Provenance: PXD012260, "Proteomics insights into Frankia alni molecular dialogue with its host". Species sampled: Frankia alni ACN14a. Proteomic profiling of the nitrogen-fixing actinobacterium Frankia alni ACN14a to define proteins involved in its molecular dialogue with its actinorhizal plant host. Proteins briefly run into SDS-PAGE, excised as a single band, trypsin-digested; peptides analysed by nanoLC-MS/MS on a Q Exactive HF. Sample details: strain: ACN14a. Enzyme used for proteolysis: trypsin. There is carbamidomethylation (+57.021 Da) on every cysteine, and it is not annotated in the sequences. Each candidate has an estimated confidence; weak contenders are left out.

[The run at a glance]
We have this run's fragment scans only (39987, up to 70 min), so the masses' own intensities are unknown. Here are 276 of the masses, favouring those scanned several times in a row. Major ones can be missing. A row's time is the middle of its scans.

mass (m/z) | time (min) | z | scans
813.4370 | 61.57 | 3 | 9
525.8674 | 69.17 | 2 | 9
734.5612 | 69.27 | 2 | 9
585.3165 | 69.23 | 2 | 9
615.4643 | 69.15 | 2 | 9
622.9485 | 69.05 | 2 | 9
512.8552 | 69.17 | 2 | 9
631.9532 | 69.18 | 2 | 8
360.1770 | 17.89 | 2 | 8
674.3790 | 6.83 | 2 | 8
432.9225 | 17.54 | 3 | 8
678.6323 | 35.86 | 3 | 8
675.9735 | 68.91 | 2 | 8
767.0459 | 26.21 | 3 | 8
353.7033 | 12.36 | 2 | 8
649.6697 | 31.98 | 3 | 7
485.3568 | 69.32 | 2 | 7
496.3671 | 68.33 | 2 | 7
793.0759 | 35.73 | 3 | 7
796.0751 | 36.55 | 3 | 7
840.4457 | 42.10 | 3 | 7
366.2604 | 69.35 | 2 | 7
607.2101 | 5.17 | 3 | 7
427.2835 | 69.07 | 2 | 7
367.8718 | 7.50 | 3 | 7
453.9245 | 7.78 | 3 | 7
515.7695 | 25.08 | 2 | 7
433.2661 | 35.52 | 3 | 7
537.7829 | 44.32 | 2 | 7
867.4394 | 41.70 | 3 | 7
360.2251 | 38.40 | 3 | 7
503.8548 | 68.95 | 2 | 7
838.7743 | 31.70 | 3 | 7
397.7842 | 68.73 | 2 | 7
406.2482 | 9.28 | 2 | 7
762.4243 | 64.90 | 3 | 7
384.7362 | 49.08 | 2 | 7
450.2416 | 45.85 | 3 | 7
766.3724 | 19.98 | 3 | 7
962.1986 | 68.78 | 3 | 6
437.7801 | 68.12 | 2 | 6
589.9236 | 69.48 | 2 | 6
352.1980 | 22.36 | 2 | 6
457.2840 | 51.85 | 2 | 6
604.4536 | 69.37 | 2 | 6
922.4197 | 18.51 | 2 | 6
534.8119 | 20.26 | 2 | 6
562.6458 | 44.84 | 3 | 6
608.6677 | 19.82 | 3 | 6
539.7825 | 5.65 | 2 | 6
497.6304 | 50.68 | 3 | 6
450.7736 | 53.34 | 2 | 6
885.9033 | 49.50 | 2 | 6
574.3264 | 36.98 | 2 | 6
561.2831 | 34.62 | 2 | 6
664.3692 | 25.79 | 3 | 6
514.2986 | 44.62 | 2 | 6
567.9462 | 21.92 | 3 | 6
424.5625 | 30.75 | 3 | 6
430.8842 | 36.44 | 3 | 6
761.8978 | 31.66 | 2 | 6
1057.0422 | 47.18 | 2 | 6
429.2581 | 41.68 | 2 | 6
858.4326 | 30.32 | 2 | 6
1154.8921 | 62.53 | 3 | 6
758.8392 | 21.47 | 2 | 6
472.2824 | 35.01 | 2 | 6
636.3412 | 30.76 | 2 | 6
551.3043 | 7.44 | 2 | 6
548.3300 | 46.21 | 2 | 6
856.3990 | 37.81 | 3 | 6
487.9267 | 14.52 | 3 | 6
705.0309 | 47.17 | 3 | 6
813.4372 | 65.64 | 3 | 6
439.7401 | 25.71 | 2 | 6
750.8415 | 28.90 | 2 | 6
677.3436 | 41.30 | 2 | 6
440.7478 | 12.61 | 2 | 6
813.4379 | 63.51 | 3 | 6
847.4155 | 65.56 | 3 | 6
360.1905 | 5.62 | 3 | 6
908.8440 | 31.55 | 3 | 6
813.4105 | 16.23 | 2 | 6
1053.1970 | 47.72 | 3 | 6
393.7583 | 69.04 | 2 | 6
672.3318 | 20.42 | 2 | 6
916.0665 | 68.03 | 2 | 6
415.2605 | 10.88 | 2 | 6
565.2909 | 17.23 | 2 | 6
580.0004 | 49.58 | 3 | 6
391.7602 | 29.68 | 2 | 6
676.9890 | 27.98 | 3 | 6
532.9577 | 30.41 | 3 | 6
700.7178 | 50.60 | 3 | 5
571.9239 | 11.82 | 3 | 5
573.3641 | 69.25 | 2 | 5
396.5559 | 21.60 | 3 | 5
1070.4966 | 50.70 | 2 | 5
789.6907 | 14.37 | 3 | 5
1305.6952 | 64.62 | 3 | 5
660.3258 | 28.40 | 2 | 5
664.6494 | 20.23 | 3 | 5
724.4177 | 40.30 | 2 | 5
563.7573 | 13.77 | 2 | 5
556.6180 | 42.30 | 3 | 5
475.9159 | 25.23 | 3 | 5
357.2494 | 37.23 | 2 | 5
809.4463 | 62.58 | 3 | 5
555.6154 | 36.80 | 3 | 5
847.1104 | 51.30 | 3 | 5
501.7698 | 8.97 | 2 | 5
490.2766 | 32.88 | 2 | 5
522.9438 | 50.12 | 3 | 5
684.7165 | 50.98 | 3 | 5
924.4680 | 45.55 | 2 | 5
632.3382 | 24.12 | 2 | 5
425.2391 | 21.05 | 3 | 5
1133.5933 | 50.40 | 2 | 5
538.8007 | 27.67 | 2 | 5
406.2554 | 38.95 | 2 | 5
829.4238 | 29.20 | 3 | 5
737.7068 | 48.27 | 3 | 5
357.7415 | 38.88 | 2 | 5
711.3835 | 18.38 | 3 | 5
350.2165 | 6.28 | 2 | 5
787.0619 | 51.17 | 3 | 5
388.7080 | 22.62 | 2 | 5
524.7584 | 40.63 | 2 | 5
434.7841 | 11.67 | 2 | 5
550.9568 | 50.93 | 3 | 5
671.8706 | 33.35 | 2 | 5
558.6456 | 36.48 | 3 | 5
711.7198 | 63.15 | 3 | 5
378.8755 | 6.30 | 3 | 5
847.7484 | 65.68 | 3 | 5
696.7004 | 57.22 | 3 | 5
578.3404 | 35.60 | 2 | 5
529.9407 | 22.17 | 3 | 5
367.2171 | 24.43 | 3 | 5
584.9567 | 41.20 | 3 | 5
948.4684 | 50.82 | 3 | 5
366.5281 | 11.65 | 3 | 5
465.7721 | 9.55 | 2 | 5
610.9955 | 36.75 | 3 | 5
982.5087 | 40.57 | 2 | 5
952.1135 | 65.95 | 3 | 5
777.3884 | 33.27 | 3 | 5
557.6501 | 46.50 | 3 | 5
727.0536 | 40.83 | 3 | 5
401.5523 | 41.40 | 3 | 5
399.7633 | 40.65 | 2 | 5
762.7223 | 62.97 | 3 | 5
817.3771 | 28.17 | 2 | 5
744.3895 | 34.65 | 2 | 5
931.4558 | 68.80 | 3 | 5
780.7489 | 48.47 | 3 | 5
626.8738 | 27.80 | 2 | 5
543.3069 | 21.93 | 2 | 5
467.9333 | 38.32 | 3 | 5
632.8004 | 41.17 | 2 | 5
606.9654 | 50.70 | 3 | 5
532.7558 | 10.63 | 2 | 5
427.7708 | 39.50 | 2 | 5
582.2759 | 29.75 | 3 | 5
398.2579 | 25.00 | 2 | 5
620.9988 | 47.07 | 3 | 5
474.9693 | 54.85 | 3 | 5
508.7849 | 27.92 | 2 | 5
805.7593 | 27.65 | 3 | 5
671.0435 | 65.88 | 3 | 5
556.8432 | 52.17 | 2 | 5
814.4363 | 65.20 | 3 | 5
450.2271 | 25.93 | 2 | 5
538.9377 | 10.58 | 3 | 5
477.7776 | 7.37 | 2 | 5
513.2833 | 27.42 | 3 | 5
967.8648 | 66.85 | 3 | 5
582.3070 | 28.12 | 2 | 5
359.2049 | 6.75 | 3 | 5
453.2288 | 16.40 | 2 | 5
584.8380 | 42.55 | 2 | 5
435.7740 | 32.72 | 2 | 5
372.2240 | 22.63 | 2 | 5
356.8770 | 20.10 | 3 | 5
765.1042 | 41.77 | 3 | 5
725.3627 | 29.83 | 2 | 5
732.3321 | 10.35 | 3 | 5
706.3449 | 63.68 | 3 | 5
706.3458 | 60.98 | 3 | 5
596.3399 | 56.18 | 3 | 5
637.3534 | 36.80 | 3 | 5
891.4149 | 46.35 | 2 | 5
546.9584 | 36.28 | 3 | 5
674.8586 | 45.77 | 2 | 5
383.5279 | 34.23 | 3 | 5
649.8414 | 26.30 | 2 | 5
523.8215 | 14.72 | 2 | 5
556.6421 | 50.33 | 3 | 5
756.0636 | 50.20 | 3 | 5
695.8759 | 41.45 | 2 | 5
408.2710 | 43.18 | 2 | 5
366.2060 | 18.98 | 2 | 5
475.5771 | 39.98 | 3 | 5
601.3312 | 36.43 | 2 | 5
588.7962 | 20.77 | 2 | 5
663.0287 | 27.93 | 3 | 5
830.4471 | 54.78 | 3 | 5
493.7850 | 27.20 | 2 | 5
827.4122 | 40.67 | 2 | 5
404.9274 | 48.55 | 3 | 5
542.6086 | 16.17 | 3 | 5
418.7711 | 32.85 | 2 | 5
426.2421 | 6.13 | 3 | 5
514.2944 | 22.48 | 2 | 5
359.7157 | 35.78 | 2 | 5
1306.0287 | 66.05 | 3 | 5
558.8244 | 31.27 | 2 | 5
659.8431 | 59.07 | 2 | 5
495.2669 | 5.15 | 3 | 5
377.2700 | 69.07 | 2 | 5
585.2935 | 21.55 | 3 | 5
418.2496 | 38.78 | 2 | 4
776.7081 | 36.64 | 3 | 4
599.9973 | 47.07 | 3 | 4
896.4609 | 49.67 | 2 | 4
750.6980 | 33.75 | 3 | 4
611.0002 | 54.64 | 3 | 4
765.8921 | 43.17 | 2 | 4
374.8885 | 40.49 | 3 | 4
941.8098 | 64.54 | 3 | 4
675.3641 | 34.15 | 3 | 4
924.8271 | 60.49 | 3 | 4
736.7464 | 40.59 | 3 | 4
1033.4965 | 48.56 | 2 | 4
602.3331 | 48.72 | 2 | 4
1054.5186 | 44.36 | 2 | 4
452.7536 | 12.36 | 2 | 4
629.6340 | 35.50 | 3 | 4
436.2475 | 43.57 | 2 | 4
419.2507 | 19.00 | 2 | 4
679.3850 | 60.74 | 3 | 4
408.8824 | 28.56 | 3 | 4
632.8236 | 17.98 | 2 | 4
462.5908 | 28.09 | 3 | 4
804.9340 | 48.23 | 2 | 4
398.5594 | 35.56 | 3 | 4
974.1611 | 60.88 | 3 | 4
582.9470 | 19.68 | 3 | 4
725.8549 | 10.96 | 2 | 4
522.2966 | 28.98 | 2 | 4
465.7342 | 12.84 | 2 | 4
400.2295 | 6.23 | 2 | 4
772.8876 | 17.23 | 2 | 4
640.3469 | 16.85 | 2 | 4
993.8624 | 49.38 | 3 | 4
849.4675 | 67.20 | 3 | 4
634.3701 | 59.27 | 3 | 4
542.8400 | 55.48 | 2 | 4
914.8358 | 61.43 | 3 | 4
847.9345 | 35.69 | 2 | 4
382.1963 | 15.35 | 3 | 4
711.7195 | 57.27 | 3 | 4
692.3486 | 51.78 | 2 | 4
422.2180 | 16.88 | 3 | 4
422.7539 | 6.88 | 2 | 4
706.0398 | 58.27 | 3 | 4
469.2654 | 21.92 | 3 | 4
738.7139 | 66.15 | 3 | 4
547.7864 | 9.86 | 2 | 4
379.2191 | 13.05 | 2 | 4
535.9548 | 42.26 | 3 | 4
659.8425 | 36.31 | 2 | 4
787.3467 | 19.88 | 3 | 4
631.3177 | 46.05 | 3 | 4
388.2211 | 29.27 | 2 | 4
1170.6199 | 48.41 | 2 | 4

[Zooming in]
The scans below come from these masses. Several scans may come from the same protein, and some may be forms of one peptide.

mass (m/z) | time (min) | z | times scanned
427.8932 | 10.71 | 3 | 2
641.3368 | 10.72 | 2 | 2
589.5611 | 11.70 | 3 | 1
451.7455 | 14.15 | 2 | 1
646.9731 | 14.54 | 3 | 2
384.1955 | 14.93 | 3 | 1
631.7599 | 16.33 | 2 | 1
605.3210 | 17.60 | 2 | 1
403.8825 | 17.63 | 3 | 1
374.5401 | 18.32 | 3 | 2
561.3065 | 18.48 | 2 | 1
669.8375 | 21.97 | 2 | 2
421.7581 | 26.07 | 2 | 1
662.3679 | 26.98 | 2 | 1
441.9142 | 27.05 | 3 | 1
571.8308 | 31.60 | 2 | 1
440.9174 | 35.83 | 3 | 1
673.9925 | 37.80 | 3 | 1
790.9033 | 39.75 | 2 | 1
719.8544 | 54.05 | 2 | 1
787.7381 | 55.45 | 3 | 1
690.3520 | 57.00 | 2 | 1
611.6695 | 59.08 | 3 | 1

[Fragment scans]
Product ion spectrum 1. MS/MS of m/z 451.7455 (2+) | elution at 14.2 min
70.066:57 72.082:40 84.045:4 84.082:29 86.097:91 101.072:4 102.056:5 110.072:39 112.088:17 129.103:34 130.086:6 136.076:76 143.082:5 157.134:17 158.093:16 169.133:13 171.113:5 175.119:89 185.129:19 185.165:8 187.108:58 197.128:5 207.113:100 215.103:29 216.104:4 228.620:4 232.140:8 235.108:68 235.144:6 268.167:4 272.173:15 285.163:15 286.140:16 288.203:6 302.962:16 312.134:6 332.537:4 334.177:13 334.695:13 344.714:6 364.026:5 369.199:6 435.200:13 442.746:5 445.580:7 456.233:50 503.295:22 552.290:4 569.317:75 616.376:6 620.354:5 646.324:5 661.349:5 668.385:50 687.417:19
Peak labels:
175.119	y1 +R
232.140	y2 +G
369.199	y3 +H
456.233	y4 +S
228.620	y4^2
569.317	y5 +L
285.163	y5^2
668.385	y6 +V
334.695	y6^2
235.108	b2 +AY
334.177	b3 +V
158.093	y1-NH3
552.290	y5-NH3
207.113	a2
442.746	p-H2O^2
72.082	Imm-V
86.097	Imm-L/I
110.072	Imm-H
112.088	Imm-R-NH3
136.076	Imm-Y
Likeliest peptide: AYVLSHGR - 0.99

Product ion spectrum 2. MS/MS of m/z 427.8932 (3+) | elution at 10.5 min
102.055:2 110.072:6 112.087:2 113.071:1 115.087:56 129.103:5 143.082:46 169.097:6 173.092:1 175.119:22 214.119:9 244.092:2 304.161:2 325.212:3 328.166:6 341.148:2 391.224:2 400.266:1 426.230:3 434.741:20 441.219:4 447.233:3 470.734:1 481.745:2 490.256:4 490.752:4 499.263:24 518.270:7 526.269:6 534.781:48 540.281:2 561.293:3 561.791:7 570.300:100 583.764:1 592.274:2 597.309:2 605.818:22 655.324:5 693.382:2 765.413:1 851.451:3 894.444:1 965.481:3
Peak labels:
175.119	y1 +R
304.161	y2 +E
441.219	y3 +H
391.224	y6^2 +ALR
434.741	y7^2 +S
499.263	y8^2 +E
534.781	y9^2 +A
570.300	y10^2 +A
605.818	y11^2 +A
143.082	b2 +AA
214.119	b3 +A
693.382	y5-NH3
851.451	y7-NH3
426.230	y7-NH3^2
490.256	y8-H2O^2
490.752	y8-NH3^2
526.269	y9-NH3^2
561.293	y10-H2O^2
561.791	y10-NH3^2
597.309	y11-NH3^2
115.087	a2
102.055	Imm-E
110.072	Imm-H
112.087	Imm-R-NH3
Likeliest peptide: AAAAESALRHER - 0.99

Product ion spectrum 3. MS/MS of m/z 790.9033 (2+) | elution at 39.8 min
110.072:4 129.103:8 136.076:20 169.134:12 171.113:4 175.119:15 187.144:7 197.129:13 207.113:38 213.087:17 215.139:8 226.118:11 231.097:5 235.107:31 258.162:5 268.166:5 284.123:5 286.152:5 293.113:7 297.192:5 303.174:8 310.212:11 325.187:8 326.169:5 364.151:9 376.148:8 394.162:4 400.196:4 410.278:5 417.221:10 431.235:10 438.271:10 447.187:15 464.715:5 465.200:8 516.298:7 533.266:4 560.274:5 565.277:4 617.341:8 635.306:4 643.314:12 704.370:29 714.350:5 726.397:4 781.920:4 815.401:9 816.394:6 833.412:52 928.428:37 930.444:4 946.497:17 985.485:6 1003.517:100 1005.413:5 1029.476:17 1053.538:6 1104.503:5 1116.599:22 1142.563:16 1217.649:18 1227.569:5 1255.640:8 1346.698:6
Peak labels:
175.119	y1 +R
303.174	y2 +Q
417.221	y3 +N
617.341	y5 +TV
704.370	y6 +S
833.412	y7 +E
946.497	y8 +I
1003.517	y9 +G
1116.599	y10 +L
1217.649	y11 +T
1346.698	y12 +E
235.107	b2 +AY
364.151	b3 +E
465.200	b4 +T
635.306	b6 +LG
286.152	y2-NH3
400.196	y3-NH3
815.401	y7-H2O
816.394	y7-NH3
447.187	b4-H2O
560.274	b5-H2O
207.113	a2
171.113	LG internal
187.144	TL-CO internal
197.129	TL-H2O internal
213.087	ET-H2O internal
215.139	TL internal
231.097	ET internal
293.113	YE internal
376.148	YET-H2O internal
394.162	YET internal
136.076	Imm-Y
Likeliest peptide: AYETLGIESTVNQR - 0.99

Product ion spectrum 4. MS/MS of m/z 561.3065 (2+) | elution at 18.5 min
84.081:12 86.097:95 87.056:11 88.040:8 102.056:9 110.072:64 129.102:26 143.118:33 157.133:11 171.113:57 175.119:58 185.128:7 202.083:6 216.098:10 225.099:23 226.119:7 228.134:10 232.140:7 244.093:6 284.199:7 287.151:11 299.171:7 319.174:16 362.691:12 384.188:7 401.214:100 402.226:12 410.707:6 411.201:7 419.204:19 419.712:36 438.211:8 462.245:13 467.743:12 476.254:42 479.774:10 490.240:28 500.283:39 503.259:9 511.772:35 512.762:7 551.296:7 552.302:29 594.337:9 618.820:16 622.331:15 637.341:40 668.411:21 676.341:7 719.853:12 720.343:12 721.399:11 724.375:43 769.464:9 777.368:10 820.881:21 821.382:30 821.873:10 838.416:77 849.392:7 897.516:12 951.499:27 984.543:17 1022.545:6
Peak labels:
175.119	y1 +R
401.214	y3 +PE
500.283	y4 +V
637.341	y5 +H
319.174	y5^2
724.375	y6 +S
362.691	y6^2
838.416	y7 +N
419.712	y7^2
951.499	y8 +I
476.254	y8^2
1022.545	y9 +A
511.772	y9^2
171.113	b2 +VA
284.199	b3 +I
622.331	b6 +NSH
721.399	b7 +V
384.188	y3-NH3
410.707	y7-H2O^2
411.201	y7-NH3^2
467.743	y8-NH3^2
503.259	y9-NH3^2
143.118	a2
594.337	a6
552.302	p-H2O^2
157.133	AI-CO internal
185.128	AI internal
202.083	NS internal
225.099	SH internal
228.134	IN internal
299.171	AIN internal
438.211	NSHV internal
86.097	Imm-L/I
87.056	Imm-N
102.056	Imm-E
110.072	Imm-H
Likeliest peptide: VAINSHVPER - 0.99

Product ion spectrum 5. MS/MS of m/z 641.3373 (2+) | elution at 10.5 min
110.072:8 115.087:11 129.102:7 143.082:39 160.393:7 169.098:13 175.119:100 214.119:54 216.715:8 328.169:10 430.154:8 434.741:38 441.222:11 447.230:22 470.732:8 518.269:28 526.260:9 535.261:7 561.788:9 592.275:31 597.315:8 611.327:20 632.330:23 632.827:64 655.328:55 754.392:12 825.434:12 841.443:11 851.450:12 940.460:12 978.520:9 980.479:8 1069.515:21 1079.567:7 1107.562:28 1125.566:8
The same neutral mass as scan 2, at another charge and at about the same time. Shared peaks include scan 2's b2, b3, y1, y3 and y7^2.
Peak labels:
175.119	y1 +R
441.222	y3 +HE
597.315	y4 +R
434.741	y7^2 +SAL
143.082	b2 +AA
214.119	b3 +A
841.443	b9
978.520	b10 +H
1107.562	b11 +E
851.450	y7-NH3
980.479	y8-NH3
526.260	y9-NH3^2
561.788	y10-NH3^2
115.087	a2
1079.567	a11
632.330	p-H2O^2
632.827	p-NH3^2
110.072	Imm-H
Likeliest peptide: AAAAESALRHER - 0.99

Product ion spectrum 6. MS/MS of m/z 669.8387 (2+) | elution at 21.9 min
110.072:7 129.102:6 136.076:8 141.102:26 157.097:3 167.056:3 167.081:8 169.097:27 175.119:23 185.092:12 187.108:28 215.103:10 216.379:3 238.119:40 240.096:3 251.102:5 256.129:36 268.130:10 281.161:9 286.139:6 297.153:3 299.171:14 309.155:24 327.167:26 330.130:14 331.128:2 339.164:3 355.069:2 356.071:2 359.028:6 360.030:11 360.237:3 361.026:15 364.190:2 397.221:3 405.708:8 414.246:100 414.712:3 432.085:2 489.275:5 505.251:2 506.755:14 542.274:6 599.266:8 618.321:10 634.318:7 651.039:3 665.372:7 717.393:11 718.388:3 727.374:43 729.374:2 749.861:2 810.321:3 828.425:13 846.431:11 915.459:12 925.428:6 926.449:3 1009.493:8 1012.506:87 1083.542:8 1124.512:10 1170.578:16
Peak labels:
175.119	y1 +R
414.246	y4 +PAA
727.374	y7 +PTD
364.190	y7^2
828.425	y8 +T
414.712	y8^2
915.459	y9 +S
1012.506	y10 +P
506.755	y10^2
1083.542	y11 +A
542.274	y11^2
1170.578	y12 +S
634.318	y13^2 +P
169.097	b2 +AP
256.129	b3 +S
327.167	b4 +A
925.428	b10
397.221	y4-NH3
405.708	y8-H2O^2
238.119	b3-H2O
309.155	b4-H2O
141.102	a2
299.171	a4
157.097	PS-CO internal
167.081	PS-H2O internal
185.092	PS internal
268.130	PST-H2O internal
286.139	PST internal
599.266	PSTPTD internal
Likeliest peptide: APSAPSTPTDPAAR - 0.99
Likely interfering peptide: DVDYEVEEGKR, 2+, precursor 669.81. Ions: b2 215.103, b3 330.130, y3 360.237, y4 489.275, y5 618.321, y6 717.393, y7 846.431, y8 1009.493

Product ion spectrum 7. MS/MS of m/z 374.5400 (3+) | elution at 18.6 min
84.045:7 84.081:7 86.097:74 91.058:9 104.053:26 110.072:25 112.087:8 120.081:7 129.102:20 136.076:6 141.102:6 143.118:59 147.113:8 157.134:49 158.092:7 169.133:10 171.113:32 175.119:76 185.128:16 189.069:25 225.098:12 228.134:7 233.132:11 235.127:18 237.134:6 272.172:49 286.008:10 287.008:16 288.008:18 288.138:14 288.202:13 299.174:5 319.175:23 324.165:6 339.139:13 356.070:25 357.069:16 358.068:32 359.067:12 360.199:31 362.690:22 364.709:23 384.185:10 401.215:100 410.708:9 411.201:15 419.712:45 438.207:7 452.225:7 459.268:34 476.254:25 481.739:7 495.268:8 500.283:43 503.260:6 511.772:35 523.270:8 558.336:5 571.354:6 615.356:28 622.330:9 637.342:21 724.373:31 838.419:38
Same neutral mass as scan 4, at another charge and at about the same time. Recurring here: scan 4's y5, y5^2, y6, y6^2, y7, y7^2, y8^2 and y9^2.
Peak labels:
175.119	y1 +R
401.215	y3 +PE
500.283	y4 +V
637.342	y5 +H
319.175	y5^2
724.373	y6 +S
362.690	y6^2
838.419	y7 +N
419.712	y7^2
476.254	y8^2 +I
511.772	y9^2 +A
171.113	b2 +VA
622.330	b6
158.092	y1-NH3
384.185	y3-NH3
410.708	y7-H2O^2
411.201	y7-NH3^2
503.260	y9-NH3^2
143.118	a2
157.134	AI-CO internal
185.128	AI internal
225.098	SH internal
228.134	IN internal
237.134	HV internal
299.174	AIN internal
324.165	SHV internal
339.139	NSH internal
438.207	NSHV internal
452.225	INSH internal
84.045	Imm-E-H2O
86.097	Imm-L/I
110.072	Imm-H
112.087	Imm-R-NH3
Likeliest peptide: VAINSHVPER - 0.99

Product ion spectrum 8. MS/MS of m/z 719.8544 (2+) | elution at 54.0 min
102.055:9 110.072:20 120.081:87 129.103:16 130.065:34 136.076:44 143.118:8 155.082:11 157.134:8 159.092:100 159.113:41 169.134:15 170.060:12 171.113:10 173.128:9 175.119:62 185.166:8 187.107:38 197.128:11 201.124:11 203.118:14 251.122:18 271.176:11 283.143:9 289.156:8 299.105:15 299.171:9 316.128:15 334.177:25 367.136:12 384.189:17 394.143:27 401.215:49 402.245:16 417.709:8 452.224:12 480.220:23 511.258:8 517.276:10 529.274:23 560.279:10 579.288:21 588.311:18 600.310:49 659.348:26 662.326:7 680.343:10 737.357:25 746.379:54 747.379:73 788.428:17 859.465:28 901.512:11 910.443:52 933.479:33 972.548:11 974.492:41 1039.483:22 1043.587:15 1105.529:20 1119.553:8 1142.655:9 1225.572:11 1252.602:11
Peak labels:
175.119	y1 +R
402.245	y3 +NL
517.276	y4 +D
588.311	y5 +A
659.348	y6 +A
746.379	y7 +S
859.465	y8 +L
974.492	y9 +D
1105.529	y10 +M
1252.602	y11 +F
187.107	b2 +SV
334.177	b3 +F
271.176	y2-NH3
159.113	a2
394.143	FMD internal
120.081	Imm-F
Likeliest peptide: SVFMDLSAADNLR - 0.99

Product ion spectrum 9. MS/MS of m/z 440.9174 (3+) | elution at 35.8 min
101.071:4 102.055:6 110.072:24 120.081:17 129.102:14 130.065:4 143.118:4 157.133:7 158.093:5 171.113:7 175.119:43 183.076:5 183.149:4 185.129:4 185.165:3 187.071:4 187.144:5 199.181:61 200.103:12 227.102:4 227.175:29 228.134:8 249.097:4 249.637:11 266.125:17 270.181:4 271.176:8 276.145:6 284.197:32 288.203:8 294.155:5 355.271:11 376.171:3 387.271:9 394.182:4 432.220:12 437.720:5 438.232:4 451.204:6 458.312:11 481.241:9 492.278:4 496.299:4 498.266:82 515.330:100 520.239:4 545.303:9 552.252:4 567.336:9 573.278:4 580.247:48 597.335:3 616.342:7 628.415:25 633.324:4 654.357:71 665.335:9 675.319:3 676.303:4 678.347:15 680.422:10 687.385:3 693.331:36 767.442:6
Peak labels:
175.119	y1 +R
288.203	y2 +L
387.271	y3 +V
458.312	y4 +A
515.330	y5 +G
628.415	y6 +I
266.125	b2 +HQ
394.182	b3 +Q
451.204	b4 +G
580.247	b5 +E
693.331	b6 +I
432.220	b8^2 +IG
158.093	y1-NH3
271.176	y2-NH3
249.097	b2-NH3
376.171	b3-H2O
675.319	b6-H2O
676.303	b6-NH3
552.252	a5
665.335	a6
143.118	IG-CO internal
171.113	IG internal
187.071	GE internal
228.134	GAV internal
101.071	Imm-Q
102.055	Imm-E
110.072	Imm-H
Likeliest peptide: HQQGEIIGAVLR - 0.99
Likely interfering peptide: LLGVPPER, 2+, precursor 440.77. Ions: b2 227.175, b3 284.197, y4 498.266, y5 597.335, y6 654.357, y7 767.442

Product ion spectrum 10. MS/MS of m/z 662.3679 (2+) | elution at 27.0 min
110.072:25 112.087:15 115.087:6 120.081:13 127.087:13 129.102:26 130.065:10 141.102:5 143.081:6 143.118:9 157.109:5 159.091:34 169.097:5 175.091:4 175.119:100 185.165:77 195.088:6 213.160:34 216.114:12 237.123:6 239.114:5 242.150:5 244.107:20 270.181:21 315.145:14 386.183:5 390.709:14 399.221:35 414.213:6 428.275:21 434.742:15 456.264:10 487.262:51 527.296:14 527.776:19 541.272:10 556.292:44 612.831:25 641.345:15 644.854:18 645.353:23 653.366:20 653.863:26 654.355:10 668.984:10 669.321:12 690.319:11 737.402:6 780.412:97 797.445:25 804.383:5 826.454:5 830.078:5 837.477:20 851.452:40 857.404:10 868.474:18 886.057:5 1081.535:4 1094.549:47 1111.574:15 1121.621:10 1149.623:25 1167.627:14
Peak labels:
175.119	y1 +R
487.262	y4 +PSQ
797.445	y7 +PGR
399.221	y7^2
868.474	y8 +A
434.742	y8^2
527.776	y9^2 +W
1111.574	y10 +G
556.292	y10^2
612.831	y11^2 +I
213.160	b2 +VI
270.181	b3 +G
456.264	b4 +W
527.296	b5 +A
837.477	b8 +PGR
1149.623	b11 +PSQ
157.109	y1-H2O
780.412	y7-NH3
390.709	y7-NH3^2
851.452	y8-NH3
1094.549	y10-NH3
185.165	a2
1121.621	a11
653.366	p-H2O^2
653.863	p-NH3^2
141.102	AP-CO internal
169.097	AP internal
216.114	GW-CO internal
244.107	GW internal
315.145	GWA internal
112.087	Imm-R-NH3
159.091	Imm-W
Likeliest peptide: VIGWAPGRPSQR - 0.99

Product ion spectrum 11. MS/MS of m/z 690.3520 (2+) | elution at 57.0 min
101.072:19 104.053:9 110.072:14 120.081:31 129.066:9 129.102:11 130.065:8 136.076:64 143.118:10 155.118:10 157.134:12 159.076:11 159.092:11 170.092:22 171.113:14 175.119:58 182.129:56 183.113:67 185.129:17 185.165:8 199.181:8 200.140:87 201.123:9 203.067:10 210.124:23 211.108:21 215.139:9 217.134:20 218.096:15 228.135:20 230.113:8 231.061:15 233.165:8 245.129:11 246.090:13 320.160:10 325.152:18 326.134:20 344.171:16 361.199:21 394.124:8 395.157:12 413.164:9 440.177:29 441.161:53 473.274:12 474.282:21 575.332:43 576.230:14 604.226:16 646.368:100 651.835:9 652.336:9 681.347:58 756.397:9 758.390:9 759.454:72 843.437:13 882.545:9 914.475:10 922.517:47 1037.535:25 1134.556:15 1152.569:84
Peak labels:
175.119	y1 +R
361.199	y2 +W
474.282	y3 +L
575.332	y4 +T
646.368	y5 +A
759.454	y6 +L
922.517	y7 +Y
1037.535	y8 +D
1152.569	y9 +D
228.135	b2 +QV
344.171	y2-NH3
1134.556	y9-H2O
210.124	b2-H2O
211.108	b2-NH3
325.152	b3-H2O
326.134	b3-NH3
440.177	b4-H2O
441.161	b4-NH3
604.226	b5-NH3
101.072	a1
200.140	a2
681.347	p-H2O^2
157.134	LA-CO internal
185.129	LA internal
203.067	DD-CO internal
215.139	TL internal
231.061	DD internal
394.124	DDY internal
136.076	Imm-Y
159.092	Imm-W
Likeliest peptide: QVDDYLATLWR - 0.99

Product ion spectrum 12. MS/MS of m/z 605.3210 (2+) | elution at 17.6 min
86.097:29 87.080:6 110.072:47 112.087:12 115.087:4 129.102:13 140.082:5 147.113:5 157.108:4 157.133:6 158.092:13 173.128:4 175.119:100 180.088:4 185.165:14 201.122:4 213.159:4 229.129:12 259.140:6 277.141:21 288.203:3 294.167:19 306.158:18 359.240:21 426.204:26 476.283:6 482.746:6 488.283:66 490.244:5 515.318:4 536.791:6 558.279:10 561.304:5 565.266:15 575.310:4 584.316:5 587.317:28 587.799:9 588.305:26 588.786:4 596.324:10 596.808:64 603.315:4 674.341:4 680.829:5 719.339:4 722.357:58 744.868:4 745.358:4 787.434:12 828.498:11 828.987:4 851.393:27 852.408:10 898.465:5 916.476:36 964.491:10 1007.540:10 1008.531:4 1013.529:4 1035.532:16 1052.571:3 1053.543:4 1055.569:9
Peak labels:
175.119	y1 +R
359.240	y3 +IA
488.283	y4 +E
603.315	y5 +D
674.341	y6 +A
787.434	y7 +L
916.476	y8 +E
536.791	y9^2 +R
294.167	b2 +HR
722.357	b6
851.393	b7 +E
426.204	b7^2
964.491	b8 +I
482.746	b8^2
1035.532	b9 +A
157.108	y1-H2O
158.092	y1-NH3
229.129	y2-NH3
898.465	y8-H2O
277.141	b2-NH3
596.808	p-NH3^2
86.097	Imm-L/I
110.072	Imm-H
112.087	Imm-R-NH3
Likeliest peptide: HRELADEIAR - 0.99

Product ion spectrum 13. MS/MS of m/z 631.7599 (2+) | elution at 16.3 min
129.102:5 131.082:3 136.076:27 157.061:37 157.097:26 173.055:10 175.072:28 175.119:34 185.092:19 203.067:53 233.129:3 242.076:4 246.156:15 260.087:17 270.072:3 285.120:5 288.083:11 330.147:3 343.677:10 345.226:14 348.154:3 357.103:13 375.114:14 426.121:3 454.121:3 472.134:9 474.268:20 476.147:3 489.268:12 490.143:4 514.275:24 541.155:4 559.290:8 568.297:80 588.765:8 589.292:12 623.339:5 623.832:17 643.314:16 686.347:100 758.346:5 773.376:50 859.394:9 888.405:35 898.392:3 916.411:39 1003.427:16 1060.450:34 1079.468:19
Peak labels:
175.119	y1 +R
246.156	y2 +A
345.226	y3 +V
474.268	y4 +E
589.292	y5 +D
686.347	y6 +P
343.677	y6^2
773.376	y7 +S
888.405	y8 +D
1003.427	y9 +D
1060.450	y10 +G
203.067	b2 +SD
260.087	b3 +G
375.114	b4 +D
490.143	b5 +D
242.076	b3-H2O
357.103	b4-H2O
472.134	b5-H2O
175.072	a2
157.097	SP-CO internal
173.055	DG internal
185.092	SP internal
288.083	DGD internal
Likeliest peptide: SDGDDSPDEVAR - 0.99

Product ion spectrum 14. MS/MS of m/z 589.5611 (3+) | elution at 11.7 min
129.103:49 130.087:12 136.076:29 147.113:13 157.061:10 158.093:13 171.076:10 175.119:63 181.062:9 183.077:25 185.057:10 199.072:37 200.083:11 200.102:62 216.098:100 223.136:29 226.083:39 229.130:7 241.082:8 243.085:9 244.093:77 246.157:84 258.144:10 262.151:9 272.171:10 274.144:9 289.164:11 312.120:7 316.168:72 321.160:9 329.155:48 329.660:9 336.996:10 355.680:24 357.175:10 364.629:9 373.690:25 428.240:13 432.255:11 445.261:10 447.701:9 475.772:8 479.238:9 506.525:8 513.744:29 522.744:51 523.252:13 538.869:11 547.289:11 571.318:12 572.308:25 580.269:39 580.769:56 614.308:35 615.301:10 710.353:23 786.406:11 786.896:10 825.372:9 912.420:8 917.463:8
Peak labels: no ion series assigned
Likeliest peptide: unassigned

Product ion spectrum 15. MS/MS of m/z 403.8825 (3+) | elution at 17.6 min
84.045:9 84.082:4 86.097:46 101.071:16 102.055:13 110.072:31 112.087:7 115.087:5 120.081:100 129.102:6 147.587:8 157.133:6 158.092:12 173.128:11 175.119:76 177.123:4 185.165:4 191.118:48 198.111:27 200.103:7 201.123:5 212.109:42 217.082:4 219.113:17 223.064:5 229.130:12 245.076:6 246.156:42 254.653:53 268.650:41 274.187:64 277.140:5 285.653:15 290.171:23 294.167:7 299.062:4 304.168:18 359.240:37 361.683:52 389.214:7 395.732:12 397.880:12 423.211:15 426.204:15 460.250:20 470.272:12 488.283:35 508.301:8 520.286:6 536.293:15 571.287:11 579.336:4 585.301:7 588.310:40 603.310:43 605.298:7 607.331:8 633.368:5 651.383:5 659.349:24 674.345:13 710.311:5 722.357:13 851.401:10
Same neutral mass as scan 12, at another charge and at about the same time. Shared peaks include scan 12's b6, b7, b7^2, y1, y3, y4, y5 and y6.
Peak labels:
175.119	y1 +R
246.156	y2 +A
359.240	y3 +I
488.283	y4 +E
603.310	y5 +D
674.345	y6 +A
294.167	b2 +HR
147.587	b2^2
423.211	b3 +E
212.109	b3^2
536.293	b4 +L
268.650	b4^2
607.331	b5 +A
304.168	b5^2
722.357	b6 +D
361.683	b6^2
851.401	b7 +E
426.204	b7^2
158.092	y1-NH3
229.130	y2-NH3
470.272	y4-H2O
585.301	y5-H2O
277.140	b2-NH3
508.301	a4
579.336	a5
397.880	p-H2O^3
217.082	DE-CO internal
245.076	DE internal
84.045	Imm-E-H2O
86.097	Imm-L/I
102.055	Imm-E
110.072	Imm-H
112.087	Imm-R-NH3
Likeliest peptide: HRELADEIAR - 0.99
Likely interfering peptide: FAQADVR, 2+, precursor 403.71. Ions: b2 219.113, y2 274.187, y3 389.214, y4 460.250, y5 588.310, y6 659.349

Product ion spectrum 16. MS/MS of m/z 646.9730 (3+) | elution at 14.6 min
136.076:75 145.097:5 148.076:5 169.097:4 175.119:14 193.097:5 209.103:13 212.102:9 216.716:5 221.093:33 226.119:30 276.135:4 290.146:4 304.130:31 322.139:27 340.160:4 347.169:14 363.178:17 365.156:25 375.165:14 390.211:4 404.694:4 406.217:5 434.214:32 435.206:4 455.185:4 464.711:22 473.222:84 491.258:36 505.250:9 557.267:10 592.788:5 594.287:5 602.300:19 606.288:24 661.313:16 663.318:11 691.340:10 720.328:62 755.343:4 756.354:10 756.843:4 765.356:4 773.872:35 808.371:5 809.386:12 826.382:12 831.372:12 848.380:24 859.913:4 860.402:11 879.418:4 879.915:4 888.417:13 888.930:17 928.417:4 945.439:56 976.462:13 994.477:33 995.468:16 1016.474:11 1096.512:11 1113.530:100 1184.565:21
Peak labels:
175.119	y1 +R
390.211	y3 +SQ
491.258	y4 +T
606.288	y5 +D
720.328	y6 +N
848.380	y7 +Q
945.439	y8 +P
473.222	y8^2
1016.474	y9 +A
1113.530	y10 +P
557.267	y10^2
1184.565	y11 +A
592.788	y11^2
661.313	y12^2 +H
773.872	y14^2 +PQ
809.386	y15^2 +A
859.913	y16^2 +T
888.417	y17^2 +G
221.093	b2 +YG
322.139	b3 +T
755.343	b7
826.382	b8 +A
994.477	b10 +PA
831.372	y7-NH3
928.417	y8-NH3
464.711	y8-NH3^2
1096.512	y10-NH3
765.356	y14-NH3^2
879.418	y17-H2O^2
879.915	y17-NH3^2
304.130	b3-H2O
375.165	b4-H2O
808.371	b8-H2O
404.694	b8-H2O^2
976.462	b10-H2O
193.097	a2
169.097	AP internal
209.103	HA internal
226.119	PQ internal
340.160	PQN internal
363.178	PQH internal
434.214	APQH internal
455.185	PQND internal
602.300	PQHAPA internal
136.076	Imm-Y
Likeliest peptide: YGTAPQHAPAPQNDTSQR - 0.99

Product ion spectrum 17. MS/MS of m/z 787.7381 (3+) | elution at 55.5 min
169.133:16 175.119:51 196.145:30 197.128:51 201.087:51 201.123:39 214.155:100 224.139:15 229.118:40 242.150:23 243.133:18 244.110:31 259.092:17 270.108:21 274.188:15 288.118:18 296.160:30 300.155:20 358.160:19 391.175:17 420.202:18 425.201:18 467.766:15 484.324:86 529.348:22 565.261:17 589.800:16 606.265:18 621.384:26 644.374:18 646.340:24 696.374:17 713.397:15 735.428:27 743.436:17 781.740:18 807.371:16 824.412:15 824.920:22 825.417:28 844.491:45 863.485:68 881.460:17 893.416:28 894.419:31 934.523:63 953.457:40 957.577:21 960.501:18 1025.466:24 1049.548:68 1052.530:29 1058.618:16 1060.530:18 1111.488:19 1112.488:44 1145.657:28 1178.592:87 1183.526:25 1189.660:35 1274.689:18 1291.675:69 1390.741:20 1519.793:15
Peak labels:
175.119	y1 +R
274.188	y2 +V
484.324	y4 +PI
621.384	y5 +H
735.428	y6 +N
863.485	y8 +GA
934.523	y9 +A
467.766	y9^2
1049.548	y10 +D
1178.592	y11 +E
589.800	y11^2
1291.675	y12 +I
646.340	y12^2
1390.741	y13 +V
1519.793	y14 +E
824.920	y15^2 +E
881.460	y16^2 +L
960.501	y18^2 +SA
1060.530	y20^2 +AE
242.150	b2 +QI
224.139	b2-H2O
296.160	b3-NH3
425.201	b4-NH3
824.412	b8-H2O
953.457	b9-H2O
1052.530	b10-H2O
214.155	a2
781.740	p-H2O^3
201.087	AE internal
201.123	EV-CO internal
229.118	EV internal
243.133	LE internal
259.092	EE internal
270.108	AES-H2O internal
288.118	AES internal
358.160	EEV internal
420.202	ANHP internal
825.417	y15^2 M+1
Likeliest peptide: QIAESALEEVIEDAGANHPIVR - 0.99

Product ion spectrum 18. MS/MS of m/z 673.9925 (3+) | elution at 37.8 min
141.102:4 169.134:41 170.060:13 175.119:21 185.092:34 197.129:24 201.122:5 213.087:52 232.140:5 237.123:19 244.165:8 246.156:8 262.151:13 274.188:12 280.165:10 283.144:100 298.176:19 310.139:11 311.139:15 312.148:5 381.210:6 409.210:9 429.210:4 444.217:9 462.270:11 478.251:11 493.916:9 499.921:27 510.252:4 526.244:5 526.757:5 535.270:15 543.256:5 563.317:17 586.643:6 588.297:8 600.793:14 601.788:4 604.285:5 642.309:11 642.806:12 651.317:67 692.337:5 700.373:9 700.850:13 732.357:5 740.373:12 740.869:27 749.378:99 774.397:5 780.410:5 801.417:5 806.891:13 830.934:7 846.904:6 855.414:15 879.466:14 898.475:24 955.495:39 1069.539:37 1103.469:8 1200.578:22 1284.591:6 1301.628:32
Peak labels:
175.119	y1 +R
262.151	y2 +S
462.270	y4 +TV
563.317	y5 +T
700.373	y6 +H
801.417	y7 +T
898.475	y8 +P
955.495	y9 +G
478.251	y9^2
1069.539	y10 +N
535.270	y10^2
1200.578	y11 +M
600.793	y11^2
1301.628	y12 +T
651.317	y12^2
700.850	y13^2 +V
749.378	y14^2 +P
806.891	y15^2 +D
855.414	y16^2 +P
311.139	b2 +FY
526.757	y10-NH3^2
1284.591	y12-NH3
642.309	y12-H2O^2
642.806	y12-NH3^2
692.337	y13-NH3^2
740.373	y14-H2O^2
740.869	y14-NH3^2
846.904	y16-NH3^2
283.144	a2
169.134	PV-CO internal
185.092	PD-CO internal
197.129	PV internal
201.122	VT internal
213.087	PD internal
280.165	PVT-H2O internal
298.176	PVT internal
310.139	PDP internal
409.210	PDPV internal
510.252	PDPVT internal
543.256	PVTMN internal
Likeliest peptide: FYPDPVTMNGPTHTTVSR - 0.99

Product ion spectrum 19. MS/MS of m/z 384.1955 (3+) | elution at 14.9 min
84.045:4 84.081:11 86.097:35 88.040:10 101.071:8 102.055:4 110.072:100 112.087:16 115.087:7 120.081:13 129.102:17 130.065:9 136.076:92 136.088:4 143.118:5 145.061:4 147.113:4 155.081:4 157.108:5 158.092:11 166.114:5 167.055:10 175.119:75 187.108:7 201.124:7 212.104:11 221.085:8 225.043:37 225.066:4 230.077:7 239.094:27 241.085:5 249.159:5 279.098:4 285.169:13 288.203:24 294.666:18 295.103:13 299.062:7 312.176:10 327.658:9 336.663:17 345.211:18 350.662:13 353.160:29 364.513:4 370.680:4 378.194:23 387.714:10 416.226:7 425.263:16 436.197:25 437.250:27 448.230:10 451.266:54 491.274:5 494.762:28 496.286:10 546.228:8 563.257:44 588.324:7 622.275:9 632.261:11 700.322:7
Peak labels:
175.119	y1 +R
288.203	y2 +L
451.266	y3 +Y
588.324	y4 +H
294.666	y4^2
285.169	b2 +RQ
448.230	b3 +Y
563.257	b4 +D
700.322	b5 +H
350.662	b5^2
157.108	y1-H2O
158.092	y1-NH3
546.228	b4-NH3
378.194	p-H2O^3
279.098	YD internal
84.045	Imm-Q-NH3
86.097	Imm-L/I
88.040	Imm-D
101.071	Imm-Q
110.072	Imm-H
112.087	Imm-R-NH3
136.076	Imm-Y
Likeliest peptide: RQYDHYLR - 0.99

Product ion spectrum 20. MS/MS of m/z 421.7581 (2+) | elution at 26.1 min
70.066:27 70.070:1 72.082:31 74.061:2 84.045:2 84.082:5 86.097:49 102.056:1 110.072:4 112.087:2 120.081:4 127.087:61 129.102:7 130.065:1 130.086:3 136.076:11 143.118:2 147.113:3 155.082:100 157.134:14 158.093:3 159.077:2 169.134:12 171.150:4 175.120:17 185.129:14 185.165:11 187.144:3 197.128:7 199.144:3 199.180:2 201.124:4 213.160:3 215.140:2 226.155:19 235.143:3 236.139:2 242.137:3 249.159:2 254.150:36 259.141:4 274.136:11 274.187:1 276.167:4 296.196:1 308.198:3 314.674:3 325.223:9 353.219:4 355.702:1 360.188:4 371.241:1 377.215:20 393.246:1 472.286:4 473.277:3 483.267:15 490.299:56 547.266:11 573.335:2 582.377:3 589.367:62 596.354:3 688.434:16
Peak labels:
175.120	y1 +R
276.167	y2 +T
377.215	y3 +T
490.299	y4 +L
589.367	y5 +V
688.434	y6 +V
393.246	y7^2 +P
155.082	b2 +GP
254.150	b3 +V
353.219	b4 +V
158.093	y1-NH3
259.141	y2-NH3
360.188	y3-NH3
472.286	y4-H2O
473.277	y4-NH3
236.139	b3-H2O
127.087	a2
226.155	a3
325.223	a4
169.134	PV-CO internal
171.150	VV-CO internal
185.165	VL-CO internal
187.144	LT-CO internal
197.128	PV internal
199.144	VV internal
213.160	VL internal
215.140	LT internal
296.196	PVV internal
70.066	Imm-P
72.082	Imm-V
74.061	Imm-T
86.097	Imm-L/I
112.087	Imm-R-NH3
Likeliest peptide: GPVVLTTR - 0.99

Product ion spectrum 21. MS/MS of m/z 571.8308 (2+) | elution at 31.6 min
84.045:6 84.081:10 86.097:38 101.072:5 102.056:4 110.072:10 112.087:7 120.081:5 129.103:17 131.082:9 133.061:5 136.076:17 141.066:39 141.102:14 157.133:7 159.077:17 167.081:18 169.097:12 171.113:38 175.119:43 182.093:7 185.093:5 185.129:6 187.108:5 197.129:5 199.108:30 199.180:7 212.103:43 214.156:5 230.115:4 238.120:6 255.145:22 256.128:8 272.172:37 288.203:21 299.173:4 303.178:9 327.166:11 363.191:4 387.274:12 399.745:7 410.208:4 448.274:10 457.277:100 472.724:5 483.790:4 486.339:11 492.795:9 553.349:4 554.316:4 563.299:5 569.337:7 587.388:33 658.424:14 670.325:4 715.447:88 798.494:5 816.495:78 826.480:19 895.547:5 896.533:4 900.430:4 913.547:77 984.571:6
Peak labels:
175.119	y1 +R
288.203	y2 +L
387.274	y3 +V
486.339	y4 +V
587.388	y5 +T
658.424	y6 +A
715.447	y7 +G
816.495	y8 +T
913.547	y9 +P
457.277	y9^2
492.795	y10^2 +A
159.077	b2 +GT
230.115	b3 +A
327.166	b4 +P
399.745	y8-H2O^2
448.274	y9-H2O^2
483.790	y10-H2O^2
141.066	b2-H2O
212.103	b3-H2O
410.208	b5-H2O
131.082	a2
299.173	a4
141.102	AP-CO internal
169.097	AP internal
171.113	PT-CO internal
199.108	PT internal
238.120	PTG-H2O internal
256.128	PTG internal
86.097	Imm-L/I
112.087	Imm-R-NH3
Likeliest peptide: GTAPTGATVVLR - 0.99

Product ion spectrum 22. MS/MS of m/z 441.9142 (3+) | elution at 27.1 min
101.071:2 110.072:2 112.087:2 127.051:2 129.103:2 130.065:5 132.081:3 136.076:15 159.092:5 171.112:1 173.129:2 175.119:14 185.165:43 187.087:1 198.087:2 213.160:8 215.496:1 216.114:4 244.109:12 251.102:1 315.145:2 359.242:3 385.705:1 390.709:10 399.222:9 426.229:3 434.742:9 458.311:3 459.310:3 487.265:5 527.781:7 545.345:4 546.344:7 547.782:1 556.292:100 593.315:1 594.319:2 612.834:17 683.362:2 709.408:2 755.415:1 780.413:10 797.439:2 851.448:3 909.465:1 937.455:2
Same neutral mass as scan 10, in a different charge state and at about the same time. Shared peaks include that scan's y1, y4, y7, y7^2, y8^2, y9^2, y10^2 and y11^2.
Peak labels:
175.119	y1 +R
487.265	y4 +PSQ
797.439	y7 +PGR
399.222	y7^2
434.742	y8^2 +A
527.781	y9^2 +W
556.292	y10^2 +G
612.834	y11^2 +I
213.160	b2 +VI
683.362	y6-NH3
780.413	y7-NH3
390.709	y7-NH3^2
851.448	y8-NH3
426.229	y8-NH3^2
547.782	y10-NH3^2
185.165	a2
171.112	IG internal
216.114	GW-CO internal
244.109	GW internal
315.145	GWA internal
101.071	Imm-Q
112.087	Imm-R-NH3
159.092	Imm-W
Likeliest peptide: VIGWAPGRPSQR - 0.99

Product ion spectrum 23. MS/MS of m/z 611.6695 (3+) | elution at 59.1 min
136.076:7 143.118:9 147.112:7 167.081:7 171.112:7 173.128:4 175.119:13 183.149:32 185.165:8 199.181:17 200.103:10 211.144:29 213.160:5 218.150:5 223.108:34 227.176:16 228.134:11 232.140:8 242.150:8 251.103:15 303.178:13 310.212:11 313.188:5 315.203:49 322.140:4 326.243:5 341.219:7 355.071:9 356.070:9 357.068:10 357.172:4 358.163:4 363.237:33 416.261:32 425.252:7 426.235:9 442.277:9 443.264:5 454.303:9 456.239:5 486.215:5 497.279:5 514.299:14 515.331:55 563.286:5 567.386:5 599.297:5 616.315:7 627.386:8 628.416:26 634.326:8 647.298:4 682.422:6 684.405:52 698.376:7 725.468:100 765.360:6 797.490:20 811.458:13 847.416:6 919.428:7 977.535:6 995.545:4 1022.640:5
Peak labels:
147.112	y1 +K
218.150	y2 +A
315.203	y3 +P
443.264	y4 +Q
514.299	y5 +A
627.386	y6 +I
684.405	y7 +G
797.490	y8 +L
251.103	b2 +SY
322.140	b3 +A
563.286	b5 +QL
634.326	b6 +A
765.360	b7 +M
425.252	y4-H2O
426.235	y4-NH3
616.315	b6-H2O
919.428	b9-H2O
223.108	a2
242.150	GIA internal
313.188	AQL internal
136.076	Imm-Y
Likeliest peptide: SYAQLAMATVLGIAQPAK - 0.99
Likely interfering peptide: LIVQLDEPSLPLVLAGR, 3+, precursor 611.70. Ions: y1 175.119, b2 227.176, y2 232.140, y3 303.178, b3 326.243, y4 416.261, b4 454.303, y5 515.331, b5 567.386, y6 628.416, y7 725.468, b7 811.458, b9 995.545, y10 1022.640

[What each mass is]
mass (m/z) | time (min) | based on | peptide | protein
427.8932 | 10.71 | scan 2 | AAAAESALRHER | Uncharacterized protein (Q0RLV1)
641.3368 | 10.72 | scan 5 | AAAAESALRHER | Uncharacterized protein (Q0RLV1)
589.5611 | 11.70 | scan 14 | unlabelled | -
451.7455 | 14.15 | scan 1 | AYVLSHGR | High-affinity branched-chain amino acid transport protein (ABC superfamily, atp_bind) (Q0RTU6)
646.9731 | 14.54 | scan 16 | YGTAPQHAPAPQNDTSQR | Uncharacterized protein (Q0RLV1)
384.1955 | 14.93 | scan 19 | RQYDHYLR | HTH tetR-type domain-containing protein (Q0RMS9)
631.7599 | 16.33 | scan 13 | SDGDDSPDEVAR | HTH tetR-type domain-containing protein (Q0RMS9)
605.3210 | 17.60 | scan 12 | HRELADEIAR | Uncharacterized protein (Q0RLV1)
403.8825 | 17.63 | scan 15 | HRELADEIAR | Uncharacterized protein (Q0RLV1)
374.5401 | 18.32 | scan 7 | VAINSHVPER | Uncharacterized protein (Q0RMU9)
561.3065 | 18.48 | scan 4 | VAINSHVPER | Uncharacterized protein (Q0RMU9)
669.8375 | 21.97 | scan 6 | APSAPSTPTDPAAR | Uncharacterized protein (Q0RLV1)
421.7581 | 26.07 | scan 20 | GPVVLTTR | Uncharacterized protein (Q0RMU9)
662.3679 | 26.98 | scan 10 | VIGWAPGRPSQR | Uncharacterized protein (Q0RMU9)
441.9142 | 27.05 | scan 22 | VIGWAPGRPSQR | Uncharacterized protein (Q0RMU9)
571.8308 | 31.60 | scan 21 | GTAPTGATVVLR | Uncharacterized protein (Q0RMU9)
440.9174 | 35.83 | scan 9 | HQQGEIIGAVLR | Uncharacterized protein (Q0RLV1)
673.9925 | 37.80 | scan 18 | FYPDPVTMNGPTHTTVSR | Uncharacterized protein (Q0RMU9)
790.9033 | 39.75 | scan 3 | AYETLGIESTVNQR | HTH tetR-type domain-containing protein (Q0RMS9)
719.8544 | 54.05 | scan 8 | SVFMDLSAADNLR | High-affinity branched-chain amino acid transport protein (ABC superfamily, atp_bind) (Q0RTU6)
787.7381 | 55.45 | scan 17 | QIAESALEEVIEDAGANHPIVR | Uncharacterized protein (Q0RLV1)
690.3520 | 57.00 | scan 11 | QVDDYLATLWR | Uncharacterized protein (Q0RLV1)
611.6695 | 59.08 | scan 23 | SYAQLAMATVLGIAQPAK | HTH tetR-type domain-containing protein (Q0RMS9)

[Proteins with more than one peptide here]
- Scans 1 and 8: 2 peptides of High-affinity branched-chain amino acid transport protein (ABC superfamily, atp_bind) (FRAAL0326, Q0RTU6). These scans cover residues 111-123 and 219-226 of its 256 residues.
- Scans 2, 5, 6, 9, 11, 12, 15, 16 and 17: 7 peptides of Uncharacterized protein (FRAAL2859, Q0RLV1). These scans cover residues 30-40, 49-60, 100-121, 146-155, 165-176, 258-271 and 334-351 of its 500 residues.
- Scans 3, 13, 19 and 23: 4 peptides of HTH tetR-type domain-containing protein (FRAAL2521, Q0RMS9). These scans cover residues 135-142, 148-161 and 180-209 of its 221 residues.
- Scans 4, 7, 10, 18, 20, 21 and 22: 5 peptides of Uncharacterized protein (FRAAL2500, Q0RMU9). These scans cover residues 11-20, 83-102, 111-128 and 198-209 of its 267 residues.